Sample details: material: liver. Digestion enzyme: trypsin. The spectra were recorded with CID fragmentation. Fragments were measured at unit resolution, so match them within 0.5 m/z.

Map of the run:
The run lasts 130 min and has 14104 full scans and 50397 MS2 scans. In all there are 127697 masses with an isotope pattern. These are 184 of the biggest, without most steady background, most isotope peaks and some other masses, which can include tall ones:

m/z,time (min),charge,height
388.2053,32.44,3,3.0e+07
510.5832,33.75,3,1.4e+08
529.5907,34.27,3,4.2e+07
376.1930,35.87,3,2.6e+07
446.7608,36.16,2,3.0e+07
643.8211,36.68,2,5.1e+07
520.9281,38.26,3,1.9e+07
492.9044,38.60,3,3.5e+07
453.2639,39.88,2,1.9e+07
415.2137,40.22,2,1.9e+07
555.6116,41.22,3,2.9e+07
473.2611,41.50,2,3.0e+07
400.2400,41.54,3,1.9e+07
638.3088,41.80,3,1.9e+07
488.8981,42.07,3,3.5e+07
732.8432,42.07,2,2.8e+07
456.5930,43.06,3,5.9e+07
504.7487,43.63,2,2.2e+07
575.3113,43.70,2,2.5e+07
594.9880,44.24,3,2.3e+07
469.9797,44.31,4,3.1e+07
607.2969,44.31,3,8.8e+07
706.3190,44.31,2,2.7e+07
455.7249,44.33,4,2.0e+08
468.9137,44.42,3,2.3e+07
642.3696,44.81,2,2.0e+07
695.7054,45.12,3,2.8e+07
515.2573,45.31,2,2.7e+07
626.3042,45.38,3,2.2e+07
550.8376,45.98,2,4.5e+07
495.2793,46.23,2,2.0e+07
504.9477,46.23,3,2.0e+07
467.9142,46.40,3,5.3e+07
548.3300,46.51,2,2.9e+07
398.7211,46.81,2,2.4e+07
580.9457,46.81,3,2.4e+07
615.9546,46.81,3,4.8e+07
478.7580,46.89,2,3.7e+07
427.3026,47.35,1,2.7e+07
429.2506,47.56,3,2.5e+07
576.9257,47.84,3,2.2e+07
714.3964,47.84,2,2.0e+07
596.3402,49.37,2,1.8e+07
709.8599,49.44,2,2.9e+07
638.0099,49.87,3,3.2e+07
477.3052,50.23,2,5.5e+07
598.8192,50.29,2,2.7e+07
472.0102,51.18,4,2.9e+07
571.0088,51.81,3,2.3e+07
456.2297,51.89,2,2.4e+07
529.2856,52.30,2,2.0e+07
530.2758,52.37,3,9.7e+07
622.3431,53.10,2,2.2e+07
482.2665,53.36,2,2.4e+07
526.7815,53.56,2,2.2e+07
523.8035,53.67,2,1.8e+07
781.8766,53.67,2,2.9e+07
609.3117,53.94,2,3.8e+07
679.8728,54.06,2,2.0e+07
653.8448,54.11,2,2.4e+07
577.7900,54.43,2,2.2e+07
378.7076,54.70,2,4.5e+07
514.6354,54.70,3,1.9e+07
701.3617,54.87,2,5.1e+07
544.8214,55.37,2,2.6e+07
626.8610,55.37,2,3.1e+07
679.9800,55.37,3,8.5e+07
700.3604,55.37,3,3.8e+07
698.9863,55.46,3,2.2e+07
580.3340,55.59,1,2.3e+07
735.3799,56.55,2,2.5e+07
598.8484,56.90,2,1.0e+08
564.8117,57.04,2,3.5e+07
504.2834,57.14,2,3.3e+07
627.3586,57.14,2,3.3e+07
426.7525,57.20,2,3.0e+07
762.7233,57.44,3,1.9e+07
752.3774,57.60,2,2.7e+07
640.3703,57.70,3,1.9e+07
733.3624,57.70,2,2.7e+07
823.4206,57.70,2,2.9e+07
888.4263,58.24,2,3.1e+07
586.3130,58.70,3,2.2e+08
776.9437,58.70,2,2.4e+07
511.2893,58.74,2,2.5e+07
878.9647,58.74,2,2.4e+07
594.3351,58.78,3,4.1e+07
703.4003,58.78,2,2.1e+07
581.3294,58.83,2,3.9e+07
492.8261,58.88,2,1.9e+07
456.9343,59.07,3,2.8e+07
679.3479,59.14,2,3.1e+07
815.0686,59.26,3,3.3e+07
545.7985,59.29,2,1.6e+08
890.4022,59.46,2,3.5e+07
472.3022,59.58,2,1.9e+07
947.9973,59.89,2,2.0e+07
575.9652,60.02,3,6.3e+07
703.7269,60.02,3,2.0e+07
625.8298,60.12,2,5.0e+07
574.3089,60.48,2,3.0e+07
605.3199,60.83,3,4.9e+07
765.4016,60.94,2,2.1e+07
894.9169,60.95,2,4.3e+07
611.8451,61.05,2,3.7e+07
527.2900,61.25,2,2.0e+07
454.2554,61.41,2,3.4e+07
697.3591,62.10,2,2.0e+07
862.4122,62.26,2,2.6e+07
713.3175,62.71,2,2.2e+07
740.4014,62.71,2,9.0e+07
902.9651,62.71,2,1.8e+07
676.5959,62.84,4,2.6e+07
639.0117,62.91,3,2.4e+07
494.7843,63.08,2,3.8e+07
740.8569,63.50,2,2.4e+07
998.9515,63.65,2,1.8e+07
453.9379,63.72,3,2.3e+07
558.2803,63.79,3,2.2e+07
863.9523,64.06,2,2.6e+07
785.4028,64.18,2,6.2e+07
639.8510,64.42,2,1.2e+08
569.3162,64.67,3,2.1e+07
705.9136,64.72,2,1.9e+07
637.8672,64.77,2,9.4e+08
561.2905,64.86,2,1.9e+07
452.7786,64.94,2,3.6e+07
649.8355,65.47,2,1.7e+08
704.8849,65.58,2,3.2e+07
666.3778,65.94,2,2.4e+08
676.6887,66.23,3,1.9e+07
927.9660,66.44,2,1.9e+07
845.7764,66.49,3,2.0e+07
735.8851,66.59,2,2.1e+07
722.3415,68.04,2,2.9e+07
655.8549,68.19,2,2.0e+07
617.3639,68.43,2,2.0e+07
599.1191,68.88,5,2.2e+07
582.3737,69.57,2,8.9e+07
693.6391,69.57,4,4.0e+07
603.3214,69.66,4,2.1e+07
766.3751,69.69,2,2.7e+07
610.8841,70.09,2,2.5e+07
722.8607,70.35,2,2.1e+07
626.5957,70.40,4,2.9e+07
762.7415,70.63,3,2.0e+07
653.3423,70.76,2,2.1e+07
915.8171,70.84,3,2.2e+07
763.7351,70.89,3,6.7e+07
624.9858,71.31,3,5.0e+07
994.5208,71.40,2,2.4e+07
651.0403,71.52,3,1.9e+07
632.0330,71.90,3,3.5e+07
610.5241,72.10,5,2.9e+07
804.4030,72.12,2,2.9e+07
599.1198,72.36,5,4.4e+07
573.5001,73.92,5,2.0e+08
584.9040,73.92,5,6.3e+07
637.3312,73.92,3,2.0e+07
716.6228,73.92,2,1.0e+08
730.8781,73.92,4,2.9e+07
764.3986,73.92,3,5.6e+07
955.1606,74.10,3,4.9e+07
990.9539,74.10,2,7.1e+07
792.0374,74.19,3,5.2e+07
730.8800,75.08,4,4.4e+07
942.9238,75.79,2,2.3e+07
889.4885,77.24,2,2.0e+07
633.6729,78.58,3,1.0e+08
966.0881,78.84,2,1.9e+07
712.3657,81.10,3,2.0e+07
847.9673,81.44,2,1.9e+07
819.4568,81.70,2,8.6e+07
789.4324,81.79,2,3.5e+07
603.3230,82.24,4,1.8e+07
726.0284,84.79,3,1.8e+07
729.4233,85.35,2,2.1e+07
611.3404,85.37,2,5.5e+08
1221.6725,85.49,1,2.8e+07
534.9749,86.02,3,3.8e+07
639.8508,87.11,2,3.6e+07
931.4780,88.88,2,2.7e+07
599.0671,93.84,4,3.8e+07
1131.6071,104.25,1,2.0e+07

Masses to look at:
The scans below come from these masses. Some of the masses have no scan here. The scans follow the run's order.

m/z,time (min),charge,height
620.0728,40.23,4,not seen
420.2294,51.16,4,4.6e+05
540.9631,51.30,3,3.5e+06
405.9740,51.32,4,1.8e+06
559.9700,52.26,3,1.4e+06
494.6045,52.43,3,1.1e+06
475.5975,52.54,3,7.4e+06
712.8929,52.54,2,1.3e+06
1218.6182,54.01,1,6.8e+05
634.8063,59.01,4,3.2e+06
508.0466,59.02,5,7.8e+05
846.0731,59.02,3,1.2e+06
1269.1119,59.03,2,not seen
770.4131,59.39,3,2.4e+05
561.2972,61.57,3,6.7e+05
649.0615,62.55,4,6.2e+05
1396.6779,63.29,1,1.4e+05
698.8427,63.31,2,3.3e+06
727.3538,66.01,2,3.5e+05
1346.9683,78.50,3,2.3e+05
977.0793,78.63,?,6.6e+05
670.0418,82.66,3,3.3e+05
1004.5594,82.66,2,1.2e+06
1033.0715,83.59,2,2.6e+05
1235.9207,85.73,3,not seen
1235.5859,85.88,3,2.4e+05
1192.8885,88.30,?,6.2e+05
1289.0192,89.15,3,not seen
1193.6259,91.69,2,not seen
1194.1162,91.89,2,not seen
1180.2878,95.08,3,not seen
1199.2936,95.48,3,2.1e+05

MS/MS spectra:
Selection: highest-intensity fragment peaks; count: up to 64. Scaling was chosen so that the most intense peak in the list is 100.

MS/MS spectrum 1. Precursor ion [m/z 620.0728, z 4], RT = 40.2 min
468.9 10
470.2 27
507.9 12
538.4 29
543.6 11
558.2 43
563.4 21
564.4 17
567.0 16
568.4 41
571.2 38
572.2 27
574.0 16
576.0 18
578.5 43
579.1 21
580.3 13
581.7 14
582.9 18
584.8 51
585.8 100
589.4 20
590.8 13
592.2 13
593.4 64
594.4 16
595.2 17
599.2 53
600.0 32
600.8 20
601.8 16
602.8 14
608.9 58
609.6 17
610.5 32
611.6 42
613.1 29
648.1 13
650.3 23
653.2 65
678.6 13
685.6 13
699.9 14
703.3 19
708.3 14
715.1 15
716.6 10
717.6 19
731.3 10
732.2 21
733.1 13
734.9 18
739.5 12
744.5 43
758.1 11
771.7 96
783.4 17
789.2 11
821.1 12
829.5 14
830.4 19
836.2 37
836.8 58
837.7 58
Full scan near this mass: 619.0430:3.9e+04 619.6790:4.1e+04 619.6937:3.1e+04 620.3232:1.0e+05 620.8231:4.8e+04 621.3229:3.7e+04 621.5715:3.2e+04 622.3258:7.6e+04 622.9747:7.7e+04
Peptide matches: unknown

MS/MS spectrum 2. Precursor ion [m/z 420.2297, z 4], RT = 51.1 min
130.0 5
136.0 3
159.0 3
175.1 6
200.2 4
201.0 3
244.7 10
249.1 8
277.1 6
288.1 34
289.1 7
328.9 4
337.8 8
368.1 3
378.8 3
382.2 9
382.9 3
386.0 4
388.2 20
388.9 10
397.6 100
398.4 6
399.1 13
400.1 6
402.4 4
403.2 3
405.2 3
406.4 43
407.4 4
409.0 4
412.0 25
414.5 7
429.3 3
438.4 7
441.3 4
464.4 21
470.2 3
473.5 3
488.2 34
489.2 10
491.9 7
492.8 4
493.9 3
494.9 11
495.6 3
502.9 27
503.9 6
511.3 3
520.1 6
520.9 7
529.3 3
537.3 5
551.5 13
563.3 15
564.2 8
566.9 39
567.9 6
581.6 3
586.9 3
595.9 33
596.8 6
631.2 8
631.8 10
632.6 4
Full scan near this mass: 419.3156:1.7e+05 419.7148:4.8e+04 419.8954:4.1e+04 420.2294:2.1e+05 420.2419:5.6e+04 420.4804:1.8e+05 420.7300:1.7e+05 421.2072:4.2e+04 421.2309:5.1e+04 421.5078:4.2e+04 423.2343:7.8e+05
Peptide matches: {"[Carbamidomethyl]-LKDKEVSFWAELR": "70%", "other": "30%"}
Matched peaks:
mz,ion
159.0,immonium W
175.1,y1
244.7,y4^2+
288.1,y2
397.6,b9^3+
399.1,y3-H2O
464.4,b11^3+
488.2,y4
489.2,y4 isotope
502.9,b8^2+
595.9,b9^2+

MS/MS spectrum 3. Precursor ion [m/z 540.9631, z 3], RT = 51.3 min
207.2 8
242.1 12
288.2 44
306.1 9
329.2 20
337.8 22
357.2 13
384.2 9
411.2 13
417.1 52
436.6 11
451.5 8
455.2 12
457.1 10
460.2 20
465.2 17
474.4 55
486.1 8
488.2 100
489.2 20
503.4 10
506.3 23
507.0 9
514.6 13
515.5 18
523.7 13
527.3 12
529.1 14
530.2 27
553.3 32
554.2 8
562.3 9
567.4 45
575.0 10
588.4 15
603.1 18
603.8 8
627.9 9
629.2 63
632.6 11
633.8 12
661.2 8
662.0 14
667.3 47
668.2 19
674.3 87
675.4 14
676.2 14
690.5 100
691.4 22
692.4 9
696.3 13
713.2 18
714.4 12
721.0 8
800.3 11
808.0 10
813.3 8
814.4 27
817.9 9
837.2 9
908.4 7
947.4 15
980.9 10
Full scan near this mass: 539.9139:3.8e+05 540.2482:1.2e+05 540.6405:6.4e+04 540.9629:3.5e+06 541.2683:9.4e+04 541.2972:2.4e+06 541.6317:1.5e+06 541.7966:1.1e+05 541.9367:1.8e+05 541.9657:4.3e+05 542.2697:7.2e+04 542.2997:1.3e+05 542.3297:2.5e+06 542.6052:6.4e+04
Peptide matches: {"LKDKEVSFWAELR": "99%"}
Matched peaks:
mz,ion
242.1,b2
288.2,y2
337.8,y5^2+
357.2,b3 or b6^2+
411.2,y6^2+
417.1,y3
474.4,b8^2+
488.2,y4
489.2,y4 isotope
567.4,b9^2+
667.3,b11^2+
674.3,y5
675.4,y5 isotope
690.5,y11^2+
800.3,b7
908.4,y7
947.4,b8

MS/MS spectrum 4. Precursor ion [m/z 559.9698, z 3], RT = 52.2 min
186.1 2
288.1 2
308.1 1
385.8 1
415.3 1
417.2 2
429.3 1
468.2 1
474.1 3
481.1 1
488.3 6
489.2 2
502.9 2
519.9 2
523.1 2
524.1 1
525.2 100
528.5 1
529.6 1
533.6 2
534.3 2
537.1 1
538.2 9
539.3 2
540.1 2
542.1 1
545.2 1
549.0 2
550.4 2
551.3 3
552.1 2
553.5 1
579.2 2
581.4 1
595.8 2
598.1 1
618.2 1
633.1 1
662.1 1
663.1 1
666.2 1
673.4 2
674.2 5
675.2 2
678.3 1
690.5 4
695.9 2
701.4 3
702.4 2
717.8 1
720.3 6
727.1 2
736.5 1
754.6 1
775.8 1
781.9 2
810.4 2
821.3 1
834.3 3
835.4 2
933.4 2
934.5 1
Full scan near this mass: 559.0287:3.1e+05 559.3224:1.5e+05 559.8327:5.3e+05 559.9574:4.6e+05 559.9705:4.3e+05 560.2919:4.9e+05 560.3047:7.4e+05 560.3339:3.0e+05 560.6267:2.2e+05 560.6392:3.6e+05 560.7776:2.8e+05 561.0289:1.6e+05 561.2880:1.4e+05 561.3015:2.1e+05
Relative to scan 3, this peptide measures about 57.02 Da heavier. Shared peaks include that scan's y2, y3, y4, y5 and y11^2+. Moved by the same mass, divided by the ion's charge: scan 3's b8^2+ to 502.9.
Peptide matches: {"[Carbamidomethyl]-LKDKEVSFWAELR": "80%", "other": "20%"}
Matched peaks:
mz,ion
288.1,y2
417.2,y3
488.3,y4
489.2,y4 isotope
502.9,b8^2+
525.2,b4-NH3
674.2,y5
675.2,y5 isotope
690.5,y11^2+

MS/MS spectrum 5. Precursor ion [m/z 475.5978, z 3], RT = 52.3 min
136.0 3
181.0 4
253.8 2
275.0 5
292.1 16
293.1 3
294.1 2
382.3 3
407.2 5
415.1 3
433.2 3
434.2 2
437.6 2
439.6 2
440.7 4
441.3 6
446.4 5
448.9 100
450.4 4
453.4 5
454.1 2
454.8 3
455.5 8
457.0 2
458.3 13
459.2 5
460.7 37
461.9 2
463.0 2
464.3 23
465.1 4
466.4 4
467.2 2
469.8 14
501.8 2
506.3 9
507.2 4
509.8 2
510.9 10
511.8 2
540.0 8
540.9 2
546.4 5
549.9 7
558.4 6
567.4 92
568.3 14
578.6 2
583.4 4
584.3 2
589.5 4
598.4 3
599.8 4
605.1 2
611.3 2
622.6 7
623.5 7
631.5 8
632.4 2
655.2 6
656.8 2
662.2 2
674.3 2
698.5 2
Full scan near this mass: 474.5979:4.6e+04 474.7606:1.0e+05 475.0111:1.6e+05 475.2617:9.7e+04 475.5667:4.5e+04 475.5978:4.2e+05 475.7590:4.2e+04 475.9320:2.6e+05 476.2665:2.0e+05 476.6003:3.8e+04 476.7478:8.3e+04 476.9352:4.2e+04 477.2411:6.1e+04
Peptide matches: {"YQLDKDGVVLFK": "99%"}
Matched peaks:
mz,ion
292.1,b2
407.2,y3
460.7,b8^2+
469.8,p-H2O^3+
506.3,y4
507.2,y4 isotope
510.9,y9^2+
567.4,y10^2+
631.5,y11^2+

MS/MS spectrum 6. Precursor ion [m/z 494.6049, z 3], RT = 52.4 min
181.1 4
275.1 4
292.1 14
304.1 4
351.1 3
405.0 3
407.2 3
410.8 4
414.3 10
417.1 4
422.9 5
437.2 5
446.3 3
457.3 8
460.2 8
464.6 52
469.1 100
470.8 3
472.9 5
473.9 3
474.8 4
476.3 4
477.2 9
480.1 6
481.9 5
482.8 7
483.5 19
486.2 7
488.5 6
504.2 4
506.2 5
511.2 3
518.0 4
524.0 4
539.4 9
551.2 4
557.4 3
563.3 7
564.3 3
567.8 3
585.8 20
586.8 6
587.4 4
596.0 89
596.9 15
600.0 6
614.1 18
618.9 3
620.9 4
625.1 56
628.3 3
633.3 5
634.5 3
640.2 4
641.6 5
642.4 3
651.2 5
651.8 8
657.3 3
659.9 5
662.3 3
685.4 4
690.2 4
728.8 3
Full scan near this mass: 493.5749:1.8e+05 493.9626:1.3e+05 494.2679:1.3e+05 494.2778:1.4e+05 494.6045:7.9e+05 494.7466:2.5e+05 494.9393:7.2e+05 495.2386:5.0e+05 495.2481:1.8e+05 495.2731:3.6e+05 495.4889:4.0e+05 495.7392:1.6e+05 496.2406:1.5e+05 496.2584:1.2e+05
Peptide matches: unassigned

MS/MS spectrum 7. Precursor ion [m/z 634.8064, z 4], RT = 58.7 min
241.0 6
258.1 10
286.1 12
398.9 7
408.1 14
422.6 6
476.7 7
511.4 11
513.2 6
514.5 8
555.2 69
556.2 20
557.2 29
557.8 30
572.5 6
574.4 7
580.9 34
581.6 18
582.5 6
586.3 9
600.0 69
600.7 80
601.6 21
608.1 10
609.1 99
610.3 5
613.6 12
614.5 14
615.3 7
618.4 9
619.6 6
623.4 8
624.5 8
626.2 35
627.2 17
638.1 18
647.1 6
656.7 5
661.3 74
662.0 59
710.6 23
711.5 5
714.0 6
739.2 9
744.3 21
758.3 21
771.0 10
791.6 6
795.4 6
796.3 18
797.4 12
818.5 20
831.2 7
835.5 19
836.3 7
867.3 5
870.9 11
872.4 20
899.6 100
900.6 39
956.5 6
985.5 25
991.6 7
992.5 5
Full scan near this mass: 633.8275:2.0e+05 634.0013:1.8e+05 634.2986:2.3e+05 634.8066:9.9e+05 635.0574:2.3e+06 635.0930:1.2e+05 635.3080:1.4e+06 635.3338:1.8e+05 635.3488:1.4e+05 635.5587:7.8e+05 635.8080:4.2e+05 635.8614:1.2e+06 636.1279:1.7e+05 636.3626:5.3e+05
Peptide matches: {"HWHADLRPDDSPLEAGLAFTC[Carbamidomethyl]K": "99%"}
Matched peaks:
mz,ion
408.1,y3
514.5,b13^3+
555.2,y4
556.2,y4 isotope
580.9,b15^3+
600.0,b16^3+
608.1,y5-H2O
626.2,y5
627.2,y5 isotope
647.1,b5
661.3,b18^3+
710.6,b19^3+
739.2,y6
744.3,b20^3+
771.0,b13^2+
796.3,y7
835.5,b14^2+
867.3,y8
870.9,b15^2+
899.6,b16^2+
985.5,a8
991.6,b18^2+

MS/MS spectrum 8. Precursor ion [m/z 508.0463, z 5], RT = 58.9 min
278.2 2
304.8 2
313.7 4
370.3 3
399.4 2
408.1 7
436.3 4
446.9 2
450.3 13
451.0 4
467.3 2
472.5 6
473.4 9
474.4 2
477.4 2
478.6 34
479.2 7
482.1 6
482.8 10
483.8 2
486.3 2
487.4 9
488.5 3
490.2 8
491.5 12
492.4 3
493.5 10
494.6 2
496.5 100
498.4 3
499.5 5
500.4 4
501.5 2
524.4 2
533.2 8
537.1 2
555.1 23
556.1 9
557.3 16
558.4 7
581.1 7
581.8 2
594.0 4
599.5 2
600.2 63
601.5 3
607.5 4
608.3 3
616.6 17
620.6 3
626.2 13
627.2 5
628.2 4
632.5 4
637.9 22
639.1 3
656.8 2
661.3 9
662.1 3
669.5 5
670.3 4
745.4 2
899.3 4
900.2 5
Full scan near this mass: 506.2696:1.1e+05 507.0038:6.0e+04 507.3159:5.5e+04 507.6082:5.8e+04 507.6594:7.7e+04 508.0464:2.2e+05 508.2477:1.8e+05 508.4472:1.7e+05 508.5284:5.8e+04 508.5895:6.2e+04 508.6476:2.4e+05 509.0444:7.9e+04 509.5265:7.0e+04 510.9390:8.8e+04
Same neutral mass as scan 7, in a different charge state and at about the same time. Recurring here: scan 7's b16^3+, b18^3+, y3, y4 and y5.
Peptide matches: {"HWHADLRPDDSPLEAGLAFTC[Carbamidomethyl]K": "90%"}
Matched peaks:
mz,ion
408.1,y3
555.1,y4
556.1,y4 isotope
557.3,b14^3+
600.2,b16^3+
626.2,y5
627.2,y5 isotope
637.9,b17^3+
661.3,b18^3+

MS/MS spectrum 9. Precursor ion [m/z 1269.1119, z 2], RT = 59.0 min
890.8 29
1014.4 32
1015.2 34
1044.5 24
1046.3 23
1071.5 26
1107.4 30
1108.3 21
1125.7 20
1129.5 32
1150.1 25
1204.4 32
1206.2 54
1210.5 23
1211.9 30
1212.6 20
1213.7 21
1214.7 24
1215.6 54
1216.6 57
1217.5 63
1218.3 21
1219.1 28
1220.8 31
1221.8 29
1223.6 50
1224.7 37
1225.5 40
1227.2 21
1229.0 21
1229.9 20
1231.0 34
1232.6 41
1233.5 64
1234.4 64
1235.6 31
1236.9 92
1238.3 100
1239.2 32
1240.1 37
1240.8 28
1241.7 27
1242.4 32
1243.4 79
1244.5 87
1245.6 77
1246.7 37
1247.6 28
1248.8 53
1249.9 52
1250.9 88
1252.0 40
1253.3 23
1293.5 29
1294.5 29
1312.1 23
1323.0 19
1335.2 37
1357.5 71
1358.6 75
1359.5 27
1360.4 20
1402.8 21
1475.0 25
Peptide matches: {"HWHADLRPDDSPLEAGLAFTC[Carbamidomethyl]K selected as M+1": "35%", "other": "65%"}
Matched peaks:
mz,ion
1225.5,b10-H2O
1243.4,b10
1293.5,y12
1294.5,y12 isotope

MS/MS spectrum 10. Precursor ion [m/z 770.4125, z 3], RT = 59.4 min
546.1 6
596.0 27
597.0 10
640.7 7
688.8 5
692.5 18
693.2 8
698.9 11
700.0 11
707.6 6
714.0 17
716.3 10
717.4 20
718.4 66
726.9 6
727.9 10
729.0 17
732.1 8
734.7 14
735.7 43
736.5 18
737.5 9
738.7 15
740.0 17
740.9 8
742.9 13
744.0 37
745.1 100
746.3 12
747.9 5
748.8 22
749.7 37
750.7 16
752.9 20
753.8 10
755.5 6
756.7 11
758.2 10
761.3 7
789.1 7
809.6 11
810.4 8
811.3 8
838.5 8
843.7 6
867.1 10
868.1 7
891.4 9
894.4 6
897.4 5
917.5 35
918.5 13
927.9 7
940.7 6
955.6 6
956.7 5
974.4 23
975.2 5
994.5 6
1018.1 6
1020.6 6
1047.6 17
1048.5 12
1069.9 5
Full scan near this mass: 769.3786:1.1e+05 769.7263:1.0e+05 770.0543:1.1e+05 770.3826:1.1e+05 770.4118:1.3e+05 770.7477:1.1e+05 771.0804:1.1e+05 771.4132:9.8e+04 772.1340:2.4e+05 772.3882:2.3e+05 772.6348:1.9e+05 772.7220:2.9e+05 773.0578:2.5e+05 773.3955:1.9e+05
Peptide matches: {"[Carbamidomethyl]-ASFITDGEQLPSPRPAPLLSR": "35%", "other": "65%"}
Matched peaks:
mz,ion
596.0,y11^2+
716.3,y13^2+
809.6,y15^2+
867.1,y16^2+
917.5,y17^2+
974.4,y18^2+
1047.6,y19^2+

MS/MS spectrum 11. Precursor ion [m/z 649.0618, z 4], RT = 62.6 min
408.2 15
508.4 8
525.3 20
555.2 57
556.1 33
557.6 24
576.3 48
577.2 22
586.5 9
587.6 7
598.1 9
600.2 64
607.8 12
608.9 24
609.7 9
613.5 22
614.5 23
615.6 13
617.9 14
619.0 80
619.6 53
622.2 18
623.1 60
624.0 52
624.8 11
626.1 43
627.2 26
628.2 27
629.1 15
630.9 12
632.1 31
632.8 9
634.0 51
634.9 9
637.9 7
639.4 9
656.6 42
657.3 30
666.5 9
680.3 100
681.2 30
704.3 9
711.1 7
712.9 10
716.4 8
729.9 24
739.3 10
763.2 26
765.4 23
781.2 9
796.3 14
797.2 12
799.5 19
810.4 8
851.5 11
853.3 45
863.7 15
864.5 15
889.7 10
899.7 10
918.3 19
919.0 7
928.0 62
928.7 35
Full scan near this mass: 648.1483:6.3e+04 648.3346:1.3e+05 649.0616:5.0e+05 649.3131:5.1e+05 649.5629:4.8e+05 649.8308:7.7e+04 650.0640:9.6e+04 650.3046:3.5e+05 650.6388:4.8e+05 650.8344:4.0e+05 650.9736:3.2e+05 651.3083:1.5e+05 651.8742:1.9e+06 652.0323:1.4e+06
Peptide matches: unidentified

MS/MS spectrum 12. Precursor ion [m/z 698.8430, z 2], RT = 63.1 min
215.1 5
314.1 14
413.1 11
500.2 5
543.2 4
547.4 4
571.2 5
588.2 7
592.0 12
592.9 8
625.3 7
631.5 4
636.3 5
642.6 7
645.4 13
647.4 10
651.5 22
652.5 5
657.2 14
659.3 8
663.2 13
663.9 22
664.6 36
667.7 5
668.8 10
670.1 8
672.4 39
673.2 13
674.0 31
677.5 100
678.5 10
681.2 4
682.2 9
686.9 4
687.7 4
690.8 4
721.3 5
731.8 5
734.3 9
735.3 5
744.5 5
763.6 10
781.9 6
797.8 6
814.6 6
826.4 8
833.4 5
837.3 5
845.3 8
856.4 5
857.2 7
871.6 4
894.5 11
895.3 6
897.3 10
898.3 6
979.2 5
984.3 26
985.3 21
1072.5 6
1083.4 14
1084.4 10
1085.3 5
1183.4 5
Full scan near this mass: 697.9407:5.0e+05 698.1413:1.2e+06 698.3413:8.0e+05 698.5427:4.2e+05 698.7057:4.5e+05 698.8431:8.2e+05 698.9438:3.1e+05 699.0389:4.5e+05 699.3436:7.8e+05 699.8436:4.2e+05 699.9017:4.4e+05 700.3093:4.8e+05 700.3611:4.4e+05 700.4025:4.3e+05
Peptide matches: {"DVVVSYYNFYK": "99%"}
Matched peaks:
mz,ion
215.1,b2
314.1,b3
413.1,b4
500.2,b5
571.2,y4
592.0,y9^2+
663.2,b6
734.3,y5
735.3,y5 isotope
826.4,b7
897.3,y6
898.3,y6 isotope
984.3,y7
1083.4,y8
1084.4,y8 isotope

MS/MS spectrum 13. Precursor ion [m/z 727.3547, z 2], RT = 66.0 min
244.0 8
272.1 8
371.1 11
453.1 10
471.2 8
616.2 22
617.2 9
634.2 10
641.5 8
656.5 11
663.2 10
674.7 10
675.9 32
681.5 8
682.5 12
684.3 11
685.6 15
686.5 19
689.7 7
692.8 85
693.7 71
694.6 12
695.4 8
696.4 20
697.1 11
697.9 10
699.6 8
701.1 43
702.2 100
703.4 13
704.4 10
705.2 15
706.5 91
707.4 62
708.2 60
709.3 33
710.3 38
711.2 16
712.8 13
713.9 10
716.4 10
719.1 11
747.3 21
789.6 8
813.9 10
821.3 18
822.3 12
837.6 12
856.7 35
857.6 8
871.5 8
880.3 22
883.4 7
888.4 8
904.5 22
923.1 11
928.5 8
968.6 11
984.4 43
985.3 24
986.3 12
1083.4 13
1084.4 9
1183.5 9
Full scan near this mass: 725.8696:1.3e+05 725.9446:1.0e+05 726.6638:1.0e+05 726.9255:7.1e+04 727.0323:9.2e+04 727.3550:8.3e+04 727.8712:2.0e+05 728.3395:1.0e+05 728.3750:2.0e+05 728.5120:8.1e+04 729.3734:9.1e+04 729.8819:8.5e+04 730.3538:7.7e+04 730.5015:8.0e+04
Peptide matches: {"[Carbamidomethyl]-DVVVSYYNFYK": "20%", "D[Carbamidomethyl]VVVSYYNFYK": "15%", "other": "65%"}
Same sequence; the site is what is uncertain.
Matched peaks under the best match:
mz,ion
244.0,a2
272.1,b2
371.1,b3
641.5,y10^2+
880.3,y6-NH3
883.4,b7
984.4,y7
985.3,y7 isotope
1083.4,y8
1084.4,y8 isotope

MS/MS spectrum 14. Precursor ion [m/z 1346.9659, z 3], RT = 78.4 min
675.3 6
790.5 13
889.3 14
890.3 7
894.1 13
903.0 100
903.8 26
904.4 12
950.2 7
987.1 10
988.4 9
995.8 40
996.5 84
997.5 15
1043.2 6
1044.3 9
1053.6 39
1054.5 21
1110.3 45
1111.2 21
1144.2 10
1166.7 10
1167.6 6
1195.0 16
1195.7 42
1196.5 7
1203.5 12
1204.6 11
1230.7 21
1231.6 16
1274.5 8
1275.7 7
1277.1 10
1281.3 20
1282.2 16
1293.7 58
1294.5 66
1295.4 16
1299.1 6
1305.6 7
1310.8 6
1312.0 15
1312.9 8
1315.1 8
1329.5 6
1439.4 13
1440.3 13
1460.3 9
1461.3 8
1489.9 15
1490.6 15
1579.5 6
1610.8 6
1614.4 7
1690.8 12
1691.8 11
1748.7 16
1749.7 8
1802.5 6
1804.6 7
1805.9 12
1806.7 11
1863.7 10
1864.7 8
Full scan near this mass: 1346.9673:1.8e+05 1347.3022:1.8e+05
Peptide matches: {"QAIDDDC[Carbamidomethyl]NQTGQMTAGLLDWPQGTFASQVTLEGDKVK selected as M+1": "70%", "Q[Deamidated]AIDDDC[Carbamidomethyl]NQTGQMTAGLLDWPQGTFASQVTLEGDKVK": "15%"}
Matched peaks under the best match:
mz,ion
675.3,y6
790.5,y15^2+
889.3,y8
890.3,y8 isotope
903.0,y17^2+
904.4,a8
987.1,y18-H2O^2+
988.4,y9
995.8,y18^2+
1053.6,y19^2+
1110.3,y20^2+
1166.7,y21^2+
1195.0,y22^2+
1203.5,y11
1230.7,y23^2+
1274.5,y12 or y35-H2O^3+
1281.3,y24^2+
1329.5,b12-NH3
1439.4,y27^2+
1489.9,y28^2+
1610.8,y30^2+
1690.8,y31^2+ or y16-NH3
1748.7,y32^2+
1805.9,y33^2+
1863.7,y34^2+

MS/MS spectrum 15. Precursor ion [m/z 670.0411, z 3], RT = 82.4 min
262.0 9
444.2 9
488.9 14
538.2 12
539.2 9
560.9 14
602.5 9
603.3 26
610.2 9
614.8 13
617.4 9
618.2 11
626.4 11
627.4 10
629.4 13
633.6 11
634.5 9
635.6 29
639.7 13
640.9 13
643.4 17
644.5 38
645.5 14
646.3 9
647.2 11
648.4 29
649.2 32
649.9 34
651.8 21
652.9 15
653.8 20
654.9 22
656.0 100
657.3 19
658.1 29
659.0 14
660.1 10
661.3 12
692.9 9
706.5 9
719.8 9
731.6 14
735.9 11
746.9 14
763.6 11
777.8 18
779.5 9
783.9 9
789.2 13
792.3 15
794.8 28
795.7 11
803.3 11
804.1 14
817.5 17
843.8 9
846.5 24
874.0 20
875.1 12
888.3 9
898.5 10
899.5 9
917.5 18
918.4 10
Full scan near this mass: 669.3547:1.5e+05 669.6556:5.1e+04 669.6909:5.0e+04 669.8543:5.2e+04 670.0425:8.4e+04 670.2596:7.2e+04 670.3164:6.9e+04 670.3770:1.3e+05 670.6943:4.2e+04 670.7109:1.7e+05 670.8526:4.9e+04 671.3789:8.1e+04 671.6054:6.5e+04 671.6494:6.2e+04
Peptide matches: {"VLVLGSGYVSGPVLEYLSR": "90%"}
Matched peaks:
mz,ion
262.0,y2
538.2,y4
560.9,y10^2+
626.4,b7
649.2,y5-H2O
735.9,b15^2+
792.3,y15^2+
817.5,b16^2+
874.0,b17^2+
898.5,y17^2+
917.5,b18^2+

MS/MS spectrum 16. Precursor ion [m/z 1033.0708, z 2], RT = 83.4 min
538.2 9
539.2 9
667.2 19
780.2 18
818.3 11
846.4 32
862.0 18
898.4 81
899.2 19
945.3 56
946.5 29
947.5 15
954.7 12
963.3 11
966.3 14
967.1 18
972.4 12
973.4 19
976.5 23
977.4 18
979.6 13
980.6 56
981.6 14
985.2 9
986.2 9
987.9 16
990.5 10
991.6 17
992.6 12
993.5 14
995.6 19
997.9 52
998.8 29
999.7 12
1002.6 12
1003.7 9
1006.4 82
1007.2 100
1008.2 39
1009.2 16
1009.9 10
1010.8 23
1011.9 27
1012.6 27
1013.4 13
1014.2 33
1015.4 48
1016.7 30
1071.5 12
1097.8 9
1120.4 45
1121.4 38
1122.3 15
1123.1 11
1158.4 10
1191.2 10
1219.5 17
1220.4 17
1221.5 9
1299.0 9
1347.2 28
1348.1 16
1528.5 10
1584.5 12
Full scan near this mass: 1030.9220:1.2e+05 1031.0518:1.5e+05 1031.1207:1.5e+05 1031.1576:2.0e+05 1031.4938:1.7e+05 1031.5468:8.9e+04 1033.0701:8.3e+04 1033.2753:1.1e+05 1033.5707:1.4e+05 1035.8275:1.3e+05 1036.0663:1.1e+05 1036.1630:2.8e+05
Peptide matches: {"[Carbamidomethyl]-VLVLGSGYVSGPVLEYLSR": "85%", "other": "15%"}
Matched peaks:
mz,ion
538.2,y4
539.2,b5
667.2,y5
780.2,y6
818.3,a8
846.4,b8
898.4,y17^2+
945.3,b9
976.5,y8
977.4,y8 isotope
1071.5,b11-H2O
1120.4,y10
1121.4,y10 isotope
1219.5,y11

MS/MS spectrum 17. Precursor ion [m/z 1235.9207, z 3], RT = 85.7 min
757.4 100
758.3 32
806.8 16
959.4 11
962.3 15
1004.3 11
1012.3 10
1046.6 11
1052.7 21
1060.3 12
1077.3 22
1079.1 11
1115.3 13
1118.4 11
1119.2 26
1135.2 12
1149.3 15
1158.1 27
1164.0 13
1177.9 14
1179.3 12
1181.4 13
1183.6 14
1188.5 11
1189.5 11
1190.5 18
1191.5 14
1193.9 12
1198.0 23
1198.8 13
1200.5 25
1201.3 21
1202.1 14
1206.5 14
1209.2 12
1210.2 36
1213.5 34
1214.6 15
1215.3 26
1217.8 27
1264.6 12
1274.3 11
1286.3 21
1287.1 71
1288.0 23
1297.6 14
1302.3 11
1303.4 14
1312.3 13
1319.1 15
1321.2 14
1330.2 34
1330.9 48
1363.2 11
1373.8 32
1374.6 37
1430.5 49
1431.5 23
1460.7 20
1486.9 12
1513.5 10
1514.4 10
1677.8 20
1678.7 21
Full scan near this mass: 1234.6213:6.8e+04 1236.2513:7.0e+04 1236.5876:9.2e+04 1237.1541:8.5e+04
Peptide matches: {"VNEC[Carbamidomethyl]TEILSSPEC[Carbamidomethyl]QIFNAVPILIDYC[Carbamidomethyl]PGSHNK selected as M+1": "85%", "other": "15%"}
Matched peaks:
mz,ion
757.4,y13^2+
959.4,b8
962.3,y8
1046.6,b9
1077.3,y9
1190.5,y10
1191.5,y10 isotope
1213.5,b11-NH3
1214.6,b11-NH3 isotope
1303.4,y11
1330.2,y23^2+
1373.8,y24^2+
1430.5,y25^2+
1486.9,y26^2+

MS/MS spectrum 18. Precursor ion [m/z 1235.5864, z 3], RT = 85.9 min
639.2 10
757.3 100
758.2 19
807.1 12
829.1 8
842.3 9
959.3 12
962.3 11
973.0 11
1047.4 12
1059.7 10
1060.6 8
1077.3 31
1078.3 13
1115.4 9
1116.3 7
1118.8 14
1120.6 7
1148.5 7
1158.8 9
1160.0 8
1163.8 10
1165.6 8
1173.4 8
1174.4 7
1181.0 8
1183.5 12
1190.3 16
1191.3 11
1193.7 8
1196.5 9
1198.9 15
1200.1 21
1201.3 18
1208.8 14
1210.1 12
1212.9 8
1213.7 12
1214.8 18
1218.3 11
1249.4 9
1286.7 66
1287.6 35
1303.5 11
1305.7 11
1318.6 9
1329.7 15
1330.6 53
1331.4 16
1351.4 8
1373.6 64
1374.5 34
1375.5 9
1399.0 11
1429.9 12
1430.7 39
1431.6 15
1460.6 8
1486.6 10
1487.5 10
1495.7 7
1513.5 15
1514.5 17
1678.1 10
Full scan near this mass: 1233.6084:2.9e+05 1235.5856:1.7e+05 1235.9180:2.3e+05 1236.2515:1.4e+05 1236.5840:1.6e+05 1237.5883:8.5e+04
Peptide matches: {"VNEC[Carbamidomethyl]TEILSSPEC[Carbamidomethyl]QIFNAVPILIDYC[Carbamidomethyl]PGSHNK": "90%"}
Matched peaks:
mz,ion
639.2,y6
757.3,y13^2+
807.1,y14^2+
829.1,b7-NH3
842.3,y15^2+
959.3,b8
962.3,y8
973.0,y17^2+
1077.3,y9
1078.3,y9 isotope
1115.4,b10-H2O
1173.4,y20^2+ or y10-NH3
1190.3,y10
1191.3,y10 isotope
1286.7,y22^2+
1303.5,y11
1305.7,b23-H2O^2+
1330.6,y23^2+
1373.6,y24^2+
1486.6,y26^2+
1495.7,y13-H2O
1513.5,y13
1514.5,y13 isotope

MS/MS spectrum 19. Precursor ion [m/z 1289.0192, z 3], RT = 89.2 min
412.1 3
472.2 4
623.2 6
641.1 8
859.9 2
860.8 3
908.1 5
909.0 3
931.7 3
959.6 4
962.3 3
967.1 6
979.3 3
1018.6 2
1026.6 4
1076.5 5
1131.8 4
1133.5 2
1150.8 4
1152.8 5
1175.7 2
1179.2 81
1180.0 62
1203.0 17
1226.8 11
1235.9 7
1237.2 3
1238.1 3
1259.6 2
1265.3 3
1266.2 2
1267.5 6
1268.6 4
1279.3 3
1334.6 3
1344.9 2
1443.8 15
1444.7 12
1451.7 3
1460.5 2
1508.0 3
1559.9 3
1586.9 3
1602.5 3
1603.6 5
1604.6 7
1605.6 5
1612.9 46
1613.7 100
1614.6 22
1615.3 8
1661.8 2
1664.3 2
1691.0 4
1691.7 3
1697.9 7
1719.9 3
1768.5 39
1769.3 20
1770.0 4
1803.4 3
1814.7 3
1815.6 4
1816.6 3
Peptide matches: {"TSAAPGGVPLQPQDLEFTKLPNGLVIASLEN[Deamidated]YAPLSR": "80%", "other": "20%"}
Matched peaks:
mz,ion
472.2,y4
623.2,b8-H2O
641.1,b8
908.1,y17^2+
962.3,b11-NH3
979.3,b11
1076.5,b12
1133.5,y10-NH3
1152.8,y21^2+
1179.2,y33^3+
1203.0,y34^3+
1226.8,y35^3+
1334.6,y12
1443.8,y26^2+
1508.0,y27^2+
1612.9,y29^2+
1661.8,b32^2+
1691.0,y31^2+
1691.7,b17-NH3
1803.4,y34^2+
1814.7,y17
1815.6,y17 isotope

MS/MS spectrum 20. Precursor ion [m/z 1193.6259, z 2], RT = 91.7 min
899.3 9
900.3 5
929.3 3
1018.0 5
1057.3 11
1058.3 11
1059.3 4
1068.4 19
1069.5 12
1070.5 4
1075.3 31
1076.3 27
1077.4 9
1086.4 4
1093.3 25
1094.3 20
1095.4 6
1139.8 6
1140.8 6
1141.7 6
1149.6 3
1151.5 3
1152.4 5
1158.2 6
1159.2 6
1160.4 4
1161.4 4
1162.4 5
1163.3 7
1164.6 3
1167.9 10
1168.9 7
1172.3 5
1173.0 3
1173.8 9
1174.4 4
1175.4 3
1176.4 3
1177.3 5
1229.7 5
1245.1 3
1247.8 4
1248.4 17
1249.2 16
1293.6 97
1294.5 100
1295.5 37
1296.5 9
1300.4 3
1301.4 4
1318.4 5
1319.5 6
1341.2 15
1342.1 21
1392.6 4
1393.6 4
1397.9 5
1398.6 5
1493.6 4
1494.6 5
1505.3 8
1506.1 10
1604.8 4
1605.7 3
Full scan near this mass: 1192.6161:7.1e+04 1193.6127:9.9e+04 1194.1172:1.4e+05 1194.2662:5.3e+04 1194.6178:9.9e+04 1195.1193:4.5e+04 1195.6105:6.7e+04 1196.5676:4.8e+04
Peptide matches: {"FWGTSWQTVPGAPSWLDLPIK": "25%", "other": "75%"}
Matched peaks:
mz,ion
1068.4,y9
1069.5,y9 isotope
1075.3,b9-H2O
1093.3,b9
1094.3,b9 isotope
1293.6,y12
1300.4,b12-H2O
1301.4,b12-NH3
1318.4,b12
1392.6,y13
1393.6,y13 isotope
1493.6,y14
1494.6,y14 isotope
1604.8,y15-NH3
1605.7,y15-NH3 isotope

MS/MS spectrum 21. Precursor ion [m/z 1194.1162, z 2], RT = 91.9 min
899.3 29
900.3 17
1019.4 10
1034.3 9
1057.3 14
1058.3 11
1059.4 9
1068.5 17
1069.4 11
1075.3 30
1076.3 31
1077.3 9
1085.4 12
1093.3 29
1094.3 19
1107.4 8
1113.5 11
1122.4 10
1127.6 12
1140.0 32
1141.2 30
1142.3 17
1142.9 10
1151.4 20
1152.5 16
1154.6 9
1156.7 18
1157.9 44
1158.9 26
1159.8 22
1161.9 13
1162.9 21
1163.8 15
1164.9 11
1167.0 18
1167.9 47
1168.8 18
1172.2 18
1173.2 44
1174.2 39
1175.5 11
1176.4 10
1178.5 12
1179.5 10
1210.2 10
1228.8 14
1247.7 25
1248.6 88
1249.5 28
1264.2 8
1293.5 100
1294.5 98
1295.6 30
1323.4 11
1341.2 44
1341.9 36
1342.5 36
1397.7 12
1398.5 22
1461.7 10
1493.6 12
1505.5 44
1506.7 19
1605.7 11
Peptide matches: no peptide assigned

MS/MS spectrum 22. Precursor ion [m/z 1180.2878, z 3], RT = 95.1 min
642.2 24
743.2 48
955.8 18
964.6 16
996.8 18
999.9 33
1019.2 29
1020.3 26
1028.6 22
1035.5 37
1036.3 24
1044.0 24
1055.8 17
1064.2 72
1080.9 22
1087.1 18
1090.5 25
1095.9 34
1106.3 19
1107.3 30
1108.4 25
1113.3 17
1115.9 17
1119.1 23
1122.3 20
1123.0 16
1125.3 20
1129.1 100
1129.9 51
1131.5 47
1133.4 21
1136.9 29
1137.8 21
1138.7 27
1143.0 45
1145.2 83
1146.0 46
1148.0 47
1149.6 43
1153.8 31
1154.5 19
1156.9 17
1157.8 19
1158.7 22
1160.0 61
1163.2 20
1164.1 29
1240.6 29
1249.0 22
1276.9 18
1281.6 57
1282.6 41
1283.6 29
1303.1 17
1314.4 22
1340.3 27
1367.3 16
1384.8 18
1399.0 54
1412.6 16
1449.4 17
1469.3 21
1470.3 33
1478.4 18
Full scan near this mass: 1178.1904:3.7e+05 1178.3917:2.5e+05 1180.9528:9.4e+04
Peptide matches: {"ASFANEDGQVSPGSLLLAGAIAGMPAASLVTPADVIK": "90%"}
Matched peaks:
mz,ion
642.2,y6
743.2,y7
999.9,b21^2+
1019.2,b10
1035.5,b22^2+
1064.2,b23^2+
1106.3,b11
1249.0,b27^2+
1281.6,y13
1282.6,y13 isotope
1399.0,b30^2+
1412.6,y14
1449.4,b31^2+

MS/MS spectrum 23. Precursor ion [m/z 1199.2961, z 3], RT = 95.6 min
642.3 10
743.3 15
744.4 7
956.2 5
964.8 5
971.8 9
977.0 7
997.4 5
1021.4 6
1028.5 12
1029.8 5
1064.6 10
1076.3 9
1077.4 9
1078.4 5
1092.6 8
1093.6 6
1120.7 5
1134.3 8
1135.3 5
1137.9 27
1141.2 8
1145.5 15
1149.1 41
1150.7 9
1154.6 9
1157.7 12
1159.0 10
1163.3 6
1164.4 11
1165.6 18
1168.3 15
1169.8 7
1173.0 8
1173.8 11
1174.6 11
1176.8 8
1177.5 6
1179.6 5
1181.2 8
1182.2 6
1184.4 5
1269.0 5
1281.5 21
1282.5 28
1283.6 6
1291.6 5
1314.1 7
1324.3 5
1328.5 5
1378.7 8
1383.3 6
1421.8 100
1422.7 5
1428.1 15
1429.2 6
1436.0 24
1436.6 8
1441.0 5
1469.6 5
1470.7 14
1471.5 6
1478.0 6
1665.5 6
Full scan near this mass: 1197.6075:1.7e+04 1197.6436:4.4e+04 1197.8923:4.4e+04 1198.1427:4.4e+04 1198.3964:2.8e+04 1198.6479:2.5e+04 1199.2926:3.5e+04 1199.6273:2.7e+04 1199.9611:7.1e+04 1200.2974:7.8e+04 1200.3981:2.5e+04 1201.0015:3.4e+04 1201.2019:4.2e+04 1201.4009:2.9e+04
Peptide matches: {"[Carbamidomethyl]-ASFANEDGQVSPGSLLLAGAIAGMPAASLVTPADVIK": "35%", "other": "65%"}
Matched peaks:
mz,ion
642.3,y6
743.3,y7
744.4,y7 isotope
971.8,b20^2+
1028.5,b21^2+
1076.3,b10
1092.6,b23^2+
1149.1,b24-H2O^2+
1163.3,b11
1168.3,y25^2+
1184.4,y12
1281.5,y13
1469.6,y15

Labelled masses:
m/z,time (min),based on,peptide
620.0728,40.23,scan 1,unknown
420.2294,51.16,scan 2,[Carbamidomethyl]-LKDKEVSFWAELR (uncertain)
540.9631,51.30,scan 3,LKDKEVSFWAELR
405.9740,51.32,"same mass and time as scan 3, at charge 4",LKDKEVSFWAELR
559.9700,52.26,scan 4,[Carbamidomethyl]-LKDKEVSFWAELR (uncertain)
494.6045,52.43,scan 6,unknown
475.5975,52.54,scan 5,YQLDKDGVVLFK
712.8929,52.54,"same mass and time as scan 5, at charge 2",YQLDKDGVVLFK
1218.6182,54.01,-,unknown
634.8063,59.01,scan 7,HWHADLRPDDSPLEAGLAFTC[Carbamidomethyl]K
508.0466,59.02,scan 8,HWHADLRPDDSPLEAGLAFTC[Carbamidomethyl]K
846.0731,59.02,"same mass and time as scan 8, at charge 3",HWHADLRPDDSPLEAGLAFTC[Carbamidomethyl]K
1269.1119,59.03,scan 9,HWHADLRPDDSPLEAGLAFTC[Carbamidomethyl]K selected as M+1 (only a guess)
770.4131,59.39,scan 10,[Carbamidomethyl]-ASFITDGEQLPSPRPAPLLSR (only a guess)
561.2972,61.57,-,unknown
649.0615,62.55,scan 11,unknown
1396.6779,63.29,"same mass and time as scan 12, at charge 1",DVVVSYYNFYK
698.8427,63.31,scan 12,DVVVSYYNFYK
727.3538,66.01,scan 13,[Carbamidomethyl]-DVVVSYYNFYK (only a guess)
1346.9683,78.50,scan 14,QAIDDDC[Carbamidomethyl]NQTGQMTAGLLDWPQGTFASQVTLEGDKVK selected as M+1 (modification uncertain)
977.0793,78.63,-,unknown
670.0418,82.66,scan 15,VLVLGSGYVSGPVLEYLSR
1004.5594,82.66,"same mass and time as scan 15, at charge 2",VLVLGSGYVSGPVLEYLSR
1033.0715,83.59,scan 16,[Carbamidomethyl]-VLVLGSGYVSGPVLEYLSR
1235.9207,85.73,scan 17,VNEC[Carbamidomethyl]TEILSSPEC[Carbamidomethyl]QIFNAVPILIDYC[Carbamidomethyl]PGSHNK selected as M+1
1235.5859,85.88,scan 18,VNEC[Carbamidomethyl]TEILSSPEC[Carbamidomethyl]QIFNAVPILIDYC[Carbamidomethyl]PGSHNK
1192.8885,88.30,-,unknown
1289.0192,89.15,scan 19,TSAAPGGVPLQPQDLEFTKLPNGLVIASLEN[Deamidated]YAPLSR (uncertain)
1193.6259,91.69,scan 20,FWGTSWQTVPGAPSWLDLPIK (only a guess)
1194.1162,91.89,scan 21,unknown
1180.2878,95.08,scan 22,ASFANEDGQVSPGSLLLAGAIAGMPAASLVTPADVIK
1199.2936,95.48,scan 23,[Carbamidomethyl]-ASFANEDGQVSPGSLLLAGAIAGMPAASLVTPADVIK (only a guess)